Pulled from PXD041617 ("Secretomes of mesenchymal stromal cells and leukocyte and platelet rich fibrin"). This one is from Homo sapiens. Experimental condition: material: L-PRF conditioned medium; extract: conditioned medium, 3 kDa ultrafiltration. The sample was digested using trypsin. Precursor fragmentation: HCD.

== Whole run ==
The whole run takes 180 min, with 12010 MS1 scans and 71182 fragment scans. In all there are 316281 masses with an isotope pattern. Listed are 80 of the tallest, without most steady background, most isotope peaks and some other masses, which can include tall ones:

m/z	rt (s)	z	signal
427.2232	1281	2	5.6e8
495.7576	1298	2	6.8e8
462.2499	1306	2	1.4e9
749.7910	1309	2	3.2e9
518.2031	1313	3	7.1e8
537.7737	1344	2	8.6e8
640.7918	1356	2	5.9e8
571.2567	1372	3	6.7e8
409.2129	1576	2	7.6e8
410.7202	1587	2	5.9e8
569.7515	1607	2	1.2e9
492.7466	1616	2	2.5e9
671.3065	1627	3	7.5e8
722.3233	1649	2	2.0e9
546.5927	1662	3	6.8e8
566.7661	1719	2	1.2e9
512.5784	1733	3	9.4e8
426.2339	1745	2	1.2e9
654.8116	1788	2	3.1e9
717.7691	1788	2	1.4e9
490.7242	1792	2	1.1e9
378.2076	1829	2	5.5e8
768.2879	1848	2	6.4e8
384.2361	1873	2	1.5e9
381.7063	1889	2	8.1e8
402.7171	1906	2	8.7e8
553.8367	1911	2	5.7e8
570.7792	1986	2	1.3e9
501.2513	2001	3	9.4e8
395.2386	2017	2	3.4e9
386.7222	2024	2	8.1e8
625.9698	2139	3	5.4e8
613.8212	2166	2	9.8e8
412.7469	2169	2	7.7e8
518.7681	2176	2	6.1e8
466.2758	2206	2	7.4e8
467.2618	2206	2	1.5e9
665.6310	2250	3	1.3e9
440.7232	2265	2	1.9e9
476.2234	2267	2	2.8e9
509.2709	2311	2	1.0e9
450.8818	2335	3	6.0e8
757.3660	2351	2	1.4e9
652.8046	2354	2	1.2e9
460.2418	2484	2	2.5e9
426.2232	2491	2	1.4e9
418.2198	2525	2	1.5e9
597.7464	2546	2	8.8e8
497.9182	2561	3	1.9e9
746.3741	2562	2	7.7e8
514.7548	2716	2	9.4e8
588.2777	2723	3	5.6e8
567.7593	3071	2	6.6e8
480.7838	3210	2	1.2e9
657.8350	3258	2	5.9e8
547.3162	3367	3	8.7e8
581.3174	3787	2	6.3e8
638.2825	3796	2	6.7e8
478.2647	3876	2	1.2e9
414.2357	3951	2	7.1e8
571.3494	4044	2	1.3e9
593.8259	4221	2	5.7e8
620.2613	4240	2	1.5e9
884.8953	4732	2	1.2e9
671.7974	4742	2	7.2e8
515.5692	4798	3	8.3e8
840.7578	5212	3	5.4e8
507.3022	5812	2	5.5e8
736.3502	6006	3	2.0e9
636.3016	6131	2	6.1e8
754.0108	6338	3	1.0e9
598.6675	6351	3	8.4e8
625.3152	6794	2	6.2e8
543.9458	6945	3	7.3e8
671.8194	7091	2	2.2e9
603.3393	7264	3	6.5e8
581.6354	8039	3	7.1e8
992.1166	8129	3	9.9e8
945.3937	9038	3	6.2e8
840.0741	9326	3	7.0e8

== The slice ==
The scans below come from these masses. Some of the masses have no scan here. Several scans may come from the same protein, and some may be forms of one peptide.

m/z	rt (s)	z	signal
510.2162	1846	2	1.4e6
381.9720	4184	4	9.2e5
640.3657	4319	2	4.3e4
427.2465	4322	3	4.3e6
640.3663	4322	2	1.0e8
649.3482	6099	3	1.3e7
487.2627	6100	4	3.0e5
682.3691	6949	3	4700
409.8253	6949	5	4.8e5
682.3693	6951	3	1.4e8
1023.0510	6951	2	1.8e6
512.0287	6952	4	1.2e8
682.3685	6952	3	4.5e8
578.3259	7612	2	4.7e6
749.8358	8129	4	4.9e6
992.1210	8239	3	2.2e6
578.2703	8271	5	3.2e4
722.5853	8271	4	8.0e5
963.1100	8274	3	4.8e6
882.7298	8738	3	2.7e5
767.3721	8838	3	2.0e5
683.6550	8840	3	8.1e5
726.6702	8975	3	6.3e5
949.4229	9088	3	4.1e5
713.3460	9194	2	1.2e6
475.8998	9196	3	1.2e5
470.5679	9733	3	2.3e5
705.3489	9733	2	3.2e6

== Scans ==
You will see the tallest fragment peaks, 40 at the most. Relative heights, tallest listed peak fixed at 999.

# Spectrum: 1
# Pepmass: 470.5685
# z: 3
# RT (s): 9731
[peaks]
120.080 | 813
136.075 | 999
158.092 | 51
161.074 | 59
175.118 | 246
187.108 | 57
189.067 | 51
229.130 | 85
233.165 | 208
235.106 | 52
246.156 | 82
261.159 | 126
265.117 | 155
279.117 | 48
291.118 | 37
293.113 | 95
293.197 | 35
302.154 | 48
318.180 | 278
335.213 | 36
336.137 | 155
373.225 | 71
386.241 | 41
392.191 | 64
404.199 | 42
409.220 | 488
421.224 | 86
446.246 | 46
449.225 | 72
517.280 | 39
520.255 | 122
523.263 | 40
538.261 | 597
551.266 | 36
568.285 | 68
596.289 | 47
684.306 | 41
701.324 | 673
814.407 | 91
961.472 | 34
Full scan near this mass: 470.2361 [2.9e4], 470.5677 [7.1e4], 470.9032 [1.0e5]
Fragment annotation:
ion	m/z
immonium Y	136.08
immonium F	120.08
y5	701.32
y4	538.26
y3	409.22
b3	318.18
y1	175.12
a2	233.17
int. GMF	336.14
int. YE-CO	265.12
b2	261.16
y4-H2O	520.26
int. YE	293.11
y6	814.41
a4	421.22
y2-NH3	229.13
y2	246.16
b4	449.23
y3-NH3	392.19
int. GM-CO	161.07
int. YA	235.11
y1-NH3	158.09
int. GM	189.07
int. LGM	302.15
int. MF	279.12
b5	596.29
y7	961.47
Top hit: FLGMFLYEYAR
Confidence in the match: 99%
Source protein: Albumin (ALB, P02768)

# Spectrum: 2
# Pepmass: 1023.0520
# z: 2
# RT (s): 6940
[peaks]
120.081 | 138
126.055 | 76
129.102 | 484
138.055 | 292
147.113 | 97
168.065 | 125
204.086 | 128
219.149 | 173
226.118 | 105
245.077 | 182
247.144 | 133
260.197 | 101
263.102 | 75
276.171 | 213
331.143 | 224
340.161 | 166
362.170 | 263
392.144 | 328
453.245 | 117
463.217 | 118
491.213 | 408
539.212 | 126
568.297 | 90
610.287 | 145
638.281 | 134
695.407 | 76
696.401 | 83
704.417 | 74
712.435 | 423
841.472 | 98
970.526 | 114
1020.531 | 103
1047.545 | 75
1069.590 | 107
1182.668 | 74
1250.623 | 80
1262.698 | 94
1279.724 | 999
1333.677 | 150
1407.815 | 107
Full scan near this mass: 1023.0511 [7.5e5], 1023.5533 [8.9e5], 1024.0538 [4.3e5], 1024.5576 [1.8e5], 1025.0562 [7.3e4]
Fragment annotation:
ion	m/z
y11	1279.72
y1-H2O	129.10
y6	712.44
b4	491.21
int. FDE	392.14
b3	362.17
int. FK	276.17
int. DE	245.08
a2	219.15
int. PQN	340.16
b11	1333.68
a5	610.29
immonium F	120.08
b5	638.28
b2	247.14
int. FDEF	539.21
a4	463.22
int. PQNL	453.25
y8	970.53
y9	1069.59
y12	1407.82
int. PQ	226.12
y2	260.20
y7	841.47
y1	147.11
y11-NH3	1262.70
int. PLVEE	568.30
y6-NH3	695.41
int. FD	263.10
y12++	704.42
y10	1182.67
Top hit: VFDEFKPLVEEPQNLIK
Confidence in the match: 99%
Source protein: Albumin (ALB, P02768)

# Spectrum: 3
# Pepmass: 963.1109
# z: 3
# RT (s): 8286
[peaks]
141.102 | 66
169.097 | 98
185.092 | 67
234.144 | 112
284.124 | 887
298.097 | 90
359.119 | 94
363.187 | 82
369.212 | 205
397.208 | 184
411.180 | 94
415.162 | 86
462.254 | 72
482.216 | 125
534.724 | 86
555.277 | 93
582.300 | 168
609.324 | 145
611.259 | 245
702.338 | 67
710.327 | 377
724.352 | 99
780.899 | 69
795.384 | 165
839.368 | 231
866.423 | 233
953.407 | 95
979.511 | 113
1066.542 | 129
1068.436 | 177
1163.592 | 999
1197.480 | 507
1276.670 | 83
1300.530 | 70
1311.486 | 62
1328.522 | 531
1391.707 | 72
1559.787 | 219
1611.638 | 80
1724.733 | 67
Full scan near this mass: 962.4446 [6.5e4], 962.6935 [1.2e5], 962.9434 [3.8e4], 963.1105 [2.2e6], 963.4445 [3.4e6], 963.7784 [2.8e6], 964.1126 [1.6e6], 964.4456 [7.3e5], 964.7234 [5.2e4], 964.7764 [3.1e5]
Fragment annotation:
ion	m/z
y11	1163.59
int. PAD	284.12
b11	1328.52
b10	1197.48
b6	710.33
b5	611.26
y8	866.42
b7	839.37
y15	1559.79
int. PSLA	369.21
int. PADL	397.21
b9	1068.44
y11++	582.30
y7	795.38
y5	609.32
y10	1066.54
b4	482.22
y9	979.51
y2	234.14
y6	724.35
int. PA	169.10
b8	953.41
int. END	359.12
b3	411.18
int. PSLAAD	555.28
b2	298.10
b9++	534.72
int. MPAD	415.16
y12	1276.67
y3	363.19
b14	1611.64
y4	462.25
y13	1391.71
a11	1300.53
int. PS	185.09
b15	1724.73
int. PA-CO	141.10
b11-NH3	1311.49
Top hit: HC(cam)IAEVENDEMPADLPSLAADFVESK
Confidence in the match: 99%
Source protein: Albumin (ALB, P02768)

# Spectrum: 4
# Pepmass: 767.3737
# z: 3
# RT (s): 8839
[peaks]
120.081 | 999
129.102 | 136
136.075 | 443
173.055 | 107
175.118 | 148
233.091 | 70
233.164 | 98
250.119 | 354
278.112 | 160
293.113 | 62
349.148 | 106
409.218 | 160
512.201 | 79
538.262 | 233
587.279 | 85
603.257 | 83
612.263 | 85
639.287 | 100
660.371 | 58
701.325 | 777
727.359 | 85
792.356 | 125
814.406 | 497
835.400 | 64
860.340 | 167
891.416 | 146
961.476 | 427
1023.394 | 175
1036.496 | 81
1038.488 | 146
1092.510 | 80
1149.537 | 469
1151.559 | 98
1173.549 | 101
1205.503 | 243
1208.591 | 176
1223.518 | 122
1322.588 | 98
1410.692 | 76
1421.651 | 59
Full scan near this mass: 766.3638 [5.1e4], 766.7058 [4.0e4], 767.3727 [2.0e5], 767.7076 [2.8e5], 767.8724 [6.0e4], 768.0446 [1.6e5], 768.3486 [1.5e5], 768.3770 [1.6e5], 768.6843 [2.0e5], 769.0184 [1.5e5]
Against scan 1, the neutral mass is about 890.42 Da heavier. Shared peaks include that scan's y1, y3, y4, y5, y6 and y7. Moved by the same mass: that scan's b2 to 1151.56 (b10 here), b3 to 1208.59 (b11 here).
Fragment annotation:
ion	m/z
immonium F	120.08
y5	701.33
y6	814.41
y9	1149.54
immonium Y	136.08
y7	961.48
a2	250.12
y4	538.26
b11	1208.59
b2	278.11
y3	409.22
y1	175.12
b9	1038.49
b8	891.42
b7	792.36
b3	349.15
b10	1151.56
y8	1092.51
int. YE	293.11
Top hit: NYAEAKDVFLGMFLYEYAR
Confidence in the match: 99%
Source protein: Albumin (ALB, P02768)

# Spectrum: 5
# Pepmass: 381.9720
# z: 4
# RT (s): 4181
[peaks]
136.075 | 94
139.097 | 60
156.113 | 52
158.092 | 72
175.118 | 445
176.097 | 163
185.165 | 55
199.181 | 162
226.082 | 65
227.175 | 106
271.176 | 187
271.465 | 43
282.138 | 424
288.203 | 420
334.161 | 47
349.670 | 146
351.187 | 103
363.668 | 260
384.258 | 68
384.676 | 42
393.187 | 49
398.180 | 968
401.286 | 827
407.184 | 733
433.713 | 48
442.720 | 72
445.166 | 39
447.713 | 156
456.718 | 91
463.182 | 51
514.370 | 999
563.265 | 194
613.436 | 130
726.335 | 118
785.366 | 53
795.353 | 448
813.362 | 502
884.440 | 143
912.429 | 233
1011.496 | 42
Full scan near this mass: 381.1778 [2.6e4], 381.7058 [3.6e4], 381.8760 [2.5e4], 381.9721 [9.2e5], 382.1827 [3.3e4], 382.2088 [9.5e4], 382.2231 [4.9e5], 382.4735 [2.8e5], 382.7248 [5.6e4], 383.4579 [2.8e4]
Fragment annotation:
ion	m/z
y4	514.37
b6-H2O++	398.18
y3	401.29
b6++	407.18
b6	813.36
b6-H2O	795.35
y1	175.12
b4++	282.14
y2	288.20
b5++	363.67
b7	912.43
b4	563.27
y2-NH3	271.18
b2++	176.10
int. LL-CO	199.18
b7-H2O++	447.71
a7	884.44
y5	613.44
b5	726.34
int. LL	227.18
b2	351.19
immonium Y	136.08
b7++	456.72
y1-NH3	158.09
y3-NH3	384.26
a6	785.37
int. PDYS	463.18
b2-NH3	334.16
b8	1011.50
Top hit: (cam)-RHPDYSVVLLLR
Confidence in the match: 45%
Alternatives: RH(cam)PDYSVVLLLR 30%; other 25%
Positional isomers that this scan does not fully resolve.
Source protein: Albumin (ALB, P02768), if the peptide is right

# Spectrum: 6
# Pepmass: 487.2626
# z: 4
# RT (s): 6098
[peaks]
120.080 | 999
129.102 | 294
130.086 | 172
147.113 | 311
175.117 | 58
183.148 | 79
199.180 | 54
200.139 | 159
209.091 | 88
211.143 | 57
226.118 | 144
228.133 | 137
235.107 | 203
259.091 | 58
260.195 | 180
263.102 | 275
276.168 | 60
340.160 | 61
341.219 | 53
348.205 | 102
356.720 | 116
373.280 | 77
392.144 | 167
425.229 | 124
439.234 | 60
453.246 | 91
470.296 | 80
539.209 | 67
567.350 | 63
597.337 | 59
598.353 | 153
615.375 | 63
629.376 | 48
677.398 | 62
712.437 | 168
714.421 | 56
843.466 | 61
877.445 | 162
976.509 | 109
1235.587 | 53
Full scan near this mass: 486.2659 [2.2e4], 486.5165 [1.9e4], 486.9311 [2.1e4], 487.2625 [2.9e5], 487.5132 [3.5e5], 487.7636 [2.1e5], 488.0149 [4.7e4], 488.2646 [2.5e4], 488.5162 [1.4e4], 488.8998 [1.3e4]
Against scan 2, this peptide measures about 99.07 Da lighter. The peaks in common include that scan's y1, y2 and y6. Shifted by that mass: that scan's b3 to 263.10 (b2 here), b4 to 392.14 (b3 here), b5 to 539.21 (b4 here).
Fragment annotation:
ion	m/z
immonium F	120.08
y1	147.11
y1-H2O	129.10
b2	263.10
a2	235.11
y2	260.20
y1-NH3	130.09
y6	712.44
b3	392.14
b7	877.45
int. NL-CO	200.14
y5-NH3	598.35
int. PQ	226.12
int. NL	228.13
y6++	356.72
b8	976.51
y6-NH3++	348.21
int. PQNL	453.25
y4-NH3	470.30
int. PL-CO	183.15
y3	373.28
b4	539.21
y5	615.38
int. PQN	340.16
int. FK	276.17
int. EE	259.09
int. PL	211.14
int. NLI	341.22
Top hit: FDEFKPLVEEPQNLIK
Confidence in the match: 99%
Source protein: Albumin (ALB, P02768)

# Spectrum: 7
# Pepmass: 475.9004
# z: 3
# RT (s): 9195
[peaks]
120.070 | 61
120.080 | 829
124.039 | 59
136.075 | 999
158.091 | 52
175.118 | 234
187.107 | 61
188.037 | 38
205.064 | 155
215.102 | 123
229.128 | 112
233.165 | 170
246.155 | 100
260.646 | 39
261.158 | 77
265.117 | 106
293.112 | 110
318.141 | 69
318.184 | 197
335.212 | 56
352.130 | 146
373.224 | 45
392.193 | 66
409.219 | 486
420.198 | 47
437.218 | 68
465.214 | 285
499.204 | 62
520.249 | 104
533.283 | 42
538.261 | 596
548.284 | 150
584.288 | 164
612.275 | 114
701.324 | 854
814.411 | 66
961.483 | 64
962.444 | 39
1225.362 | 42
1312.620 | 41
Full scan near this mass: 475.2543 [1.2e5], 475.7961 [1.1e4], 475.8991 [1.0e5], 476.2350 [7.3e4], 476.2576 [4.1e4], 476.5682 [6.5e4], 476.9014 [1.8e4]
Compared with scan 1, the neutral mass is about 16.00 Da heavier. The peaks in common include that scan's b3, y1, y2, y3, y4, y5, y6 and y7. Moved by the same mass: that scan's b4 to 465.21, b5 to 612.28.
Fragment annotation:
ion	m/z
immonium Y	136.08
y5	701.32
immonium F	120.08
y4	538.26
y3	409.22
b4	465.21
y1	175.12
b3	318.18
a2	233.17
a5	584.29
int. GM(ox)	205.06
b5-CH4SO	548.28
int. GM(ox)F	352.13
b5	612.28
y2-NH3	229.13
int. YE	293.11
int. YE-CO	265.12
y4-H2O	520.25
y2	246.16
b2	261.16
a4	437.22
y3-NH3	392.19
y6	814.41
y7	961.48
y1-NH3	158.09
Top hit: FLGM(ox)FLYEYAR
Confidence in the match: 99%
Source protein: Albumin (ALB, P02768)

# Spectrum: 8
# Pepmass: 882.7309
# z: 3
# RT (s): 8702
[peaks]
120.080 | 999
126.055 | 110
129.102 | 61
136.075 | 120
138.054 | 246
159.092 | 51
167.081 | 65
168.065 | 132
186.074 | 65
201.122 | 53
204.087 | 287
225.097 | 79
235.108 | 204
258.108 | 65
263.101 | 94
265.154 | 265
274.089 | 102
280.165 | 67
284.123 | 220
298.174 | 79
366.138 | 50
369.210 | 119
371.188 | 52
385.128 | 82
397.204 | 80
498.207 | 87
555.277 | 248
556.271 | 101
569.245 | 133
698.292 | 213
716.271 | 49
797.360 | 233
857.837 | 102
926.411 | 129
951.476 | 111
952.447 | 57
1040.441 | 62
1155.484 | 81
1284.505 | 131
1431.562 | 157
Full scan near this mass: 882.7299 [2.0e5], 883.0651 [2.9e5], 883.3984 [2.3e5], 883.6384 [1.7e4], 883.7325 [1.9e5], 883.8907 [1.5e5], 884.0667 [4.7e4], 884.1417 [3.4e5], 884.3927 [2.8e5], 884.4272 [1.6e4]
Fragment annotation:
ion	m/z
immonium F	120.08
y2	265.15
int. PSLAAD	555.28
b7	797.36
int. PAD	284.12
b6	698.29
int. DF-CO	235.11
b12	1431.56
b5	569.25
b11	1284.51
b8	926.41
int. PSLA	369.21
b15++	857.84
int. DF	263.10
b4	498.21
b3	385.13
b10	1155.48
int. PADL	397.20
int. LPS	298.17
b2	225.10
int. LPS-H2O	280.17
int. AAD	258.11
b9	1040.44
int. SL	201.12
int. LAAD	371.19
b12++	716.27
Top hit: SHC(cam)IAEVENDEM(ox)PADLPSLAADFV
Confidence in the match: 99%
Source protein: Albumin (ALB, P02768)

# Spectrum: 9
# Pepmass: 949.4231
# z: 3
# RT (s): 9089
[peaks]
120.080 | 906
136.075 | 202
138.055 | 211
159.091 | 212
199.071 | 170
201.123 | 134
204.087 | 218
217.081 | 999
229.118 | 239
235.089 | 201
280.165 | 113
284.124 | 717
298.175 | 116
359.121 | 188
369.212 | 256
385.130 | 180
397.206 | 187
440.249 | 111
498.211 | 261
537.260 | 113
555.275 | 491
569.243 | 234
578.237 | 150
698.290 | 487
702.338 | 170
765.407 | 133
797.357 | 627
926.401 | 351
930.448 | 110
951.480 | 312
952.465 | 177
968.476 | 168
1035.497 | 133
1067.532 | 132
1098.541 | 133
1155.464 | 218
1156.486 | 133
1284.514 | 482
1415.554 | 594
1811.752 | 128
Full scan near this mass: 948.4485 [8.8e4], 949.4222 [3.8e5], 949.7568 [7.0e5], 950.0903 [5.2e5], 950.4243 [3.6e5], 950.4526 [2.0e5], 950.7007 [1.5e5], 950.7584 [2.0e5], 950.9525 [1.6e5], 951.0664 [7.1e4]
Compared with scan 8, this peptide measures about 200.08 Da heavier. Shared peaks include scan 8's b3, b4, b5, b6, b7, b8, b10 and b11.
Fragment annotation:
ion	m/z
y2-H2O	217.08
immonium F	120.08
int. PAD	284.12
b7	797.36
b12	1415.55
int. PSLAAD	555.28
b6	698.29
b11	1284.51
b8	926.40
b4	498.21
int. PSLA	369.21
int. EV	229.12
b5	569.24
b10	1155.46
y2	235.09
int. END	359.12
int. PADL	397.21
b3	385.13
b10++	578.24
int. SL	201.12
y10	1035.50
b16	1811.75
int. LPS	298.18
int. LPS-H2O	280.17
int. PSLAA	440.25
Top hit: SHC(cam)IAEVENDEMPADLPSLAADFVES
Confidence in the match: 90%
Source protein: Albumin (ALB, P02768)

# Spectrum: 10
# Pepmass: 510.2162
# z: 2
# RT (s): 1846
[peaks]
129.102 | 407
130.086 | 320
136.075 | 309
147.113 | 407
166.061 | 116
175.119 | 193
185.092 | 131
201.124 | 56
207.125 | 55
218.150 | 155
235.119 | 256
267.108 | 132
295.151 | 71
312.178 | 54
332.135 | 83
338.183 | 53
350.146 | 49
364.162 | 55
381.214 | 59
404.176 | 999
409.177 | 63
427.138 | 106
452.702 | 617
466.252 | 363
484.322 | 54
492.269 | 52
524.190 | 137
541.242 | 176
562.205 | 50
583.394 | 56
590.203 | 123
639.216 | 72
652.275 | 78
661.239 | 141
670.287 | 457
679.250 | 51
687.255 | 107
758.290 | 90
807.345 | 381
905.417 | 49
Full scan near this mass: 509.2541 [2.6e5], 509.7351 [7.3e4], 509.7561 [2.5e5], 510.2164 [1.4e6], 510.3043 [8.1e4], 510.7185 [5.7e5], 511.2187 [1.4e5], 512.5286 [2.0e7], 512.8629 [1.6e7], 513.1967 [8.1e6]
Fragment annotation:
ion	m/z
y6++	404.18
y7++	452.70
y5	670.29
y1	147.11
y1-H2O	129.10
y6	807.35
y1-NH3	130.09
immonium Y	136.08
int. PH	235.12
y4	541.24
y2	218.15
int. PHEC(cam)	524.19
int. HE	267.11
a2	185.09
int. HEC(cam)Y	590.20
int. PHEC(cam)Y	687.26
int. HEC(cam)	427.14
int. PHEC(cam)YA	758.29
b3-H2O	332.14
y5-H2O	652.28
b5	639.22
y3	381.21
y2-NH3	201.12
int. PHE	364.16
int. PH-CO	207.13
b3	350.15
Top hit: DPHEC(cam)YAK
Confidence in the match: 99%
Source protein: Albumin (ALB, P02768)

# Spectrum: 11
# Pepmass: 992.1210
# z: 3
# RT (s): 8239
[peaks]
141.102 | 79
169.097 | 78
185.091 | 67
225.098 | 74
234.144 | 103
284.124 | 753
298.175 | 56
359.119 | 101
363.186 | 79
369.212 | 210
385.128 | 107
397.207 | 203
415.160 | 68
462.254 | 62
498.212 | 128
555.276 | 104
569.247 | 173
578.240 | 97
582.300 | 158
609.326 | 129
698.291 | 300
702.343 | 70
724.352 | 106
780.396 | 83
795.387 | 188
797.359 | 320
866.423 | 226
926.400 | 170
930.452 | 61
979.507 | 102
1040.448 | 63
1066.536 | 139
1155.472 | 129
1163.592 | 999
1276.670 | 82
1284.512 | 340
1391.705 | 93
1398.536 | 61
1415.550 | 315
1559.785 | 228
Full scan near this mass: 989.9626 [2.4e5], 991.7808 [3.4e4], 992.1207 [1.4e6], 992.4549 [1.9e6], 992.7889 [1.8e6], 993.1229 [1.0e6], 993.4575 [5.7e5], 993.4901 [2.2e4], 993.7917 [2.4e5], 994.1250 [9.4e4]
Against scan 3, the neutral mass is about 87.03 Da heavier. Shared peaks include scan 3's y8, y9, y10, y11, y11++, y12, y13 and y15. Shifted by that mass: that scan's b2 to 385.13 (b3 here), b3 to 498.21 (b4 here), b4 to 569.25 (b5 here), b5 to 698.29 (b6 here), b6 to 797.36 (b7 here).
Fragment annotation:
ion	m/z
y11	1163.59
int. PAD	284.12
b11	1284.51
b7	797.36
b12	1415.55
b6	698.29
y15	1559.79
y8	866.42
int. PSLA	369.21
int. PADL	397.21
y7	795.39
b5	569.25
b8	926.40
y11++	582.30
y10	1066.54
y5	609.33
b10	1155.47
b4	498.21
b3	385.13
y6	724.35
int. PSLAAD	555.28
y2	234.14
y9	979.51
int. END	359.12
b10++	578.24
y13	1391.71
y15++	780.40
y12	1276.67
y3	363.19
int. PA-CO	141.10
int. PA	169.10
b2	225.10
int. MPAD	415.16
int. PS	185.09
b9	1040.45
y4	462.25
b12-NH3	1398.54
int. LPS	298.18
Top hit: SHC(cam)IAEVENDEMPADLPSLAADFVESK
Confidence in the match: 99%
Source protein: Albumin (ALB, P02768)

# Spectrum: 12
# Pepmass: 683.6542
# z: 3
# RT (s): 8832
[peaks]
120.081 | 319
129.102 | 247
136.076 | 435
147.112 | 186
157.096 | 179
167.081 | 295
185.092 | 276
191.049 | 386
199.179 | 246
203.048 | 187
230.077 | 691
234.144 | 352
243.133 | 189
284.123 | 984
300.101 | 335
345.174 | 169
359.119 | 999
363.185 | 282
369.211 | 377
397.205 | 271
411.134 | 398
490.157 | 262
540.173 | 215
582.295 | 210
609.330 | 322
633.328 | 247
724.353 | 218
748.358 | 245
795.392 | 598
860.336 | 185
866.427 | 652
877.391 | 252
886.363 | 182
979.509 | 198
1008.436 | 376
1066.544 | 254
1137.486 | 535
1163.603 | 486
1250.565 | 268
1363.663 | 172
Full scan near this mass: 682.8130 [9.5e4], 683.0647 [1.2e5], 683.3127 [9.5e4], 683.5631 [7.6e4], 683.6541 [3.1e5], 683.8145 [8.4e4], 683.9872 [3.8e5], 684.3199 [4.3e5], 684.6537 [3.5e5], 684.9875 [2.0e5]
Relative to scan 3, this peptide measures about 838.37 Da lighter. Shared peaks include scan 3's y5, y6, y7, y8, y9, y10, y11 and y11++. Moved by the same mass: that scan's b10 to 359.12 (b3 here), b11 to 490.16 (b4 here), b15 to 886.36 (b8 here).
Fragment annotation:
ion	m/z
b3	359.12
int. PAD	284.12
b2	230.08
y8	866.43
y7	795.39
y11	1163.60
int. PSLA	369.21
y2	234.14
y5	609.33
immonium F	120.08
int. PS-H2O	167.08
y3	363.19
int. PS	185.09
int. PADL	397.21
b4	490.16
y10	1066.54
y1-H2O	129.10
y6	724.35
y11++	582.30
y9	979.51
y1	147.11
b8	886.36
int. PS-CO	157.10
y3-H2O	345.17
Top hit: NDEMPADLPSLAADFVESK
Confidence in the match: 99%
Source protein: Albumin (ALB, P02768)

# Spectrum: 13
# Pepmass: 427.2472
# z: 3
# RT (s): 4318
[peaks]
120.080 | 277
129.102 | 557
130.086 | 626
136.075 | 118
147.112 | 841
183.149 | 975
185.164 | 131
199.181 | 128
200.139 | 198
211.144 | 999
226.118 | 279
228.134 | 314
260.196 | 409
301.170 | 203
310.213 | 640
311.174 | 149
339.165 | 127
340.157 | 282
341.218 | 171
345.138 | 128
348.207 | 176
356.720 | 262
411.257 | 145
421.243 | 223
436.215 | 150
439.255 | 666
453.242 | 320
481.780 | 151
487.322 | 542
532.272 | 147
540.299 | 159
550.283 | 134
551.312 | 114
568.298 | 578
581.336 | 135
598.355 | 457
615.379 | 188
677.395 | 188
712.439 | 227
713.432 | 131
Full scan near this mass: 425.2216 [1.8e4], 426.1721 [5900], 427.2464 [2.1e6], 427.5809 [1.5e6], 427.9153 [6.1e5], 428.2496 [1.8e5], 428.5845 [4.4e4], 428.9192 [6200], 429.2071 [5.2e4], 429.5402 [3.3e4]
Compared with scan 6, the neutral mass is about 666.30 Da lighter. Recurring here: scan 6's y1, y2, y5, y6 and y6++. Moved by the same mass: scan 6's b7 to 211.14 (b2 here), b8 to 310.21 (b3 here).
Fragment annotation:
ion	m/z
b2	211.14
a2	183.15
y1	147.11
b4	439.26
b3	310.21
y1-NH3	130.09
b5	568.30
y1-H2O	129.10
y4	487.32
y5-NH3	598.36
y2	260.20
int. PQNL	453.24
int. NL	228.13
int. PQ	226.12
y6++	356.72
y6	712.44
y7++	421.24
int. NL-CO	200.14
y5	615.38
y6-NH3++	348.21
int. NLI	341.22
a5	540.30
a4	411.26
b5-H2O	550.28
Top hit: PLVEEPQNLIK
Confidence in the match: 99%
Source protein: Albumin (ALB, P02768)

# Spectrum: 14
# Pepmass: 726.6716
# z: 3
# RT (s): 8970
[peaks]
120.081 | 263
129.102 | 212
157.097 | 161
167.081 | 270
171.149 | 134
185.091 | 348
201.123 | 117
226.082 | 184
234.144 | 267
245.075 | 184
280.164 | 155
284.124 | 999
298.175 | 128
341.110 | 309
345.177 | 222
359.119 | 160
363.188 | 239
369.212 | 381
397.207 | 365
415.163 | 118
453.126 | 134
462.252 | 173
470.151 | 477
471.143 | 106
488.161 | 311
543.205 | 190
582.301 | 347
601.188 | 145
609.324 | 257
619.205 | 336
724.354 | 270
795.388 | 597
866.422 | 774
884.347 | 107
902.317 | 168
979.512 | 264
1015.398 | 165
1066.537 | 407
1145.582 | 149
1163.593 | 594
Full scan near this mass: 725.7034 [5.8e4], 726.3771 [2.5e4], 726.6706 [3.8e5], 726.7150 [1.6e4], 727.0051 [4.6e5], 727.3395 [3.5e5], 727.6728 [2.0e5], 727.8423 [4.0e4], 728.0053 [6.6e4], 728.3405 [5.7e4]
Against scan 12, this peptide measures about 129.05 Da heavier. The peaks in common include that scan's y5, y6, y7, y8, y9, y10, y11 and y11++. Moved by the same mass: scan 12's b2 to 359.12 (b3 here), b3 to 488.16 (b4 here), b4 to 619.21 (b5 here), b8 to 1015.40 (b9 here).
Fragment annotation:
ion	m/z
int. PAD	284.12
y8	866.42
y7	795.39
y11	1163.59
b4-H2O	470.15
y10	1066.54
int. PSLA	369.21
int. PADL	397.21
int. PS	185.09
y11++	582.30
b5	619.21
b4	488.16
b3-H2O	341.11
int. PS-H2O	167.08
y6	724.35
y2	234.14
y9	979.51
immonium F	120.08
y5	609.32
y3	363.19
y3-H2O	345.18
y1-H2O	129.10
int. DE	245.08
b2-H2O	226.08
y4	462.25
b8	902.32
b9	1015.40
int. PS-CO	157.10
b3	359.12
int. LPS-H2O	280.16
y11-H2O	1145.58
b5-H2O	601.19
int. LPS	298.18
int. MPAD	415.16
int. SL	201.12
Top hit: ENDEMPADLPSLAADFVESK
Confidence in the match: 99%
Source protein: Albumin (ALB, P02768)

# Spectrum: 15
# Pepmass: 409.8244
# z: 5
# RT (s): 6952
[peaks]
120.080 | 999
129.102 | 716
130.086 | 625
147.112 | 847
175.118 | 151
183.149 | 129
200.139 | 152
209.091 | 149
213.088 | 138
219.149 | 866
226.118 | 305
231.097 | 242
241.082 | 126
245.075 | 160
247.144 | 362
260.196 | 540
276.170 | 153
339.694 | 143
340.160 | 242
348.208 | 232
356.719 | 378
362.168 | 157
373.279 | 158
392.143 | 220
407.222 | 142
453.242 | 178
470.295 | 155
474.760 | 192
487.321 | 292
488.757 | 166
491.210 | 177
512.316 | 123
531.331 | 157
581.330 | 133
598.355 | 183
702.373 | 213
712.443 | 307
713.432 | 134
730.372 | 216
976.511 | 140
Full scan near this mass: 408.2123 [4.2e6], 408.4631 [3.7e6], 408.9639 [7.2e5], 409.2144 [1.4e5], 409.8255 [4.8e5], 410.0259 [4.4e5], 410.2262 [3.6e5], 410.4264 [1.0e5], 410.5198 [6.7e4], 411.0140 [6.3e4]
Same neutral mass as scan 2, at another charge and at about the same time. The peaks in common include scan 2's b2, b3, b4, y1 and y2.
Fragment annotation:
ion	m/z
immonium F	120.08
a2	219.15
y1	147.11
y1-H2O	129.10
y1-NH3	130.09
y2	260.20
y6++	356.72
b2	247.14
int. PQ	226.12
y4	487.32
int. PQN	340.16
y6-NH3++	348.21
int. FDE	392.14
y5-NH3	598.36
int. PQNL	453.24
b4	491.21
b8++	488.76
int. DE	245.08
y3	373.28
b3	362.17
y4-NH3	470.30
int. FK	276.17
b8	976.51
Top hit: VFDEFKPLVEEPQNLIK
Confidence in the match: 99%
Source protein: Albumin (ALB, P02768)

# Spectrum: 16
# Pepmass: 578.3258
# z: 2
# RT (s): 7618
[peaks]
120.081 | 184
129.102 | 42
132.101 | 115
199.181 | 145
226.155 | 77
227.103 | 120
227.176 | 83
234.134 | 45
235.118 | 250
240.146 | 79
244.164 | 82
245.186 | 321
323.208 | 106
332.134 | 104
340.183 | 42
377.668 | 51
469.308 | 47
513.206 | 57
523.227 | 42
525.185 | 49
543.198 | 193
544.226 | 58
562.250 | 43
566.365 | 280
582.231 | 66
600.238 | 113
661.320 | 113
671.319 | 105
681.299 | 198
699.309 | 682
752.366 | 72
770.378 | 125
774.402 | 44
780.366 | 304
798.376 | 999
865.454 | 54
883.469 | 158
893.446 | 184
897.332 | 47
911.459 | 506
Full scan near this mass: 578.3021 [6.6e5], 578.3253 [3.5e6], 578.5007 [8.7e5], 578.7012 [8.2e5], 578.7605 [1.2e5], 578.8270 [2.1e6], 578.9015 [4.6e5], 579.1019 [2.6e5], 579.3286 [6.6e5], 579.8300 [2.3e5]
Fragment annotation:
ion	m/z
b7	798.38
b6	699.31
b8	911.46
y2	245.19
b7-H2O	780.37
b2	235.12
b6-H2O	681.30
b8-H2O	893.45
a8	883.47
a7	770.38
y1	132.10
int. PDYSVV	661.32
b5	600.24
b3-H2O	332.13
y2-H2O	227.18
b5-H2O	582.23
b4	513.21
int. PDYSV	562.25
Top hit: HPDYSVVLLL
Confidence in the match: 99%
Source protein: Albumin (ALB, P02768)

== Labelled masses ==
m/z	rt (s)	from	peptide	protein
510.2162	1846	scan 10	DPHEC(cam)YAK	ALB
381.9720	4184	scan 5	(cam)-RHPDYSVVLLLR (only a guess)	ALB, if the peptide is right
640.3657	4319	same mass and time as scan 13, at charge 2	PLVEEPQNLIK	ALB
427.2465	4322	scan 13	PLVEEPQNLIK	ALB
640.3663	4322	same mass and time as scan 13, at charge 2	PLVEEPQNLIK	ALB
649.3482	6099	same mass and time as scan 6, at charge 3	FDEFKPLVEEPQNLIK	ALB
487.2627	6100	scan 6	FDEFKPLVEEPQNLIK	ALB
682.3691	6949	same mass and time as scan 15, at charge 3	VFDEFKPLVEEPQNLIK	ALB
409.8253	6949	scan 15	VFDEFKPLVEEPQNLIK	ALB
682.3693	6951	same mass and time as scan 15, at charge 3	VFDEFKPLVEEPQNLIK	ALB
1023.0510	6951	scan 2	VFDEFKPLVEEPQNLIK	ALB
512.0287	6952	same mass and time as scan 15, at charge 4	VFDEFKPLVEEPQNLIK	ALB
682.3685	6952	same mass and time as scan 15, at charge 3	VFDEFKPLVEEPQNLIK	ALB
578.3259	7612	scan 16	HPDYSVVLLL	ALB
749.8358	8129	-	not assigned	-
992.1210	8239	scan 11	SHC(cam)IAEVENDEMPADLPSLAADFVESK	ALB
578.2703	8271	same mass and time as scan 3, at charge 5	HC(cam)IAEVENDEMPADLPSLAADFVESK	ALB
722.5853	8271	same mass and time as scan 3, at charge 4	HC(cam)IAEVENDEMPADLPSLAADFVESK	ALB
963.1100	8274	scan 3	HC(cam)IAEVENDEMPADLPSLAADFVESK	ALB
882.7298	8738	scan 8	SHC(cam)IAEVENDEM(ox)PADLPSLAADFV	ALB
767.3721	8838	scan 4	NYAEAKDVFLGMFLYEYAR	ALB
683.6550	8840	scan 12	NDEMPADLPSLAADFVESK	ALB
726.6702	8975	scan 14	ENDEMPADLPSLAADFVESK	ALB
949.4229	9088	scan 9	SHC(cam)IAEVENDEMPADLPSLAADFVES	ALB
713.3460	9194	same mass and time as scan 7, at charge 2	FLGM(ox)FLYEYAR	ALB
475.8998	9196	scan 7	FLGM(ox)FLYEYAR	ALB
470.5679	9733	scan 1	FLGMFLYEYAR	ALB
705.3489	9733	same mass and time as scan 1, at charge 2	FLGMFLYEYAR	ALB

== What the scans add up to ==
- Scans 1, 2, 3, 4, 6, 7, 8, 9, 10, 11, 12, 13, 14, 15 and 16: 13 peptides of Albumin (ALB, P02768). These scans cover residues 311-337, 342-360, 362-371 and 389-413 of its 609 residues. Scan 5 may belong here too.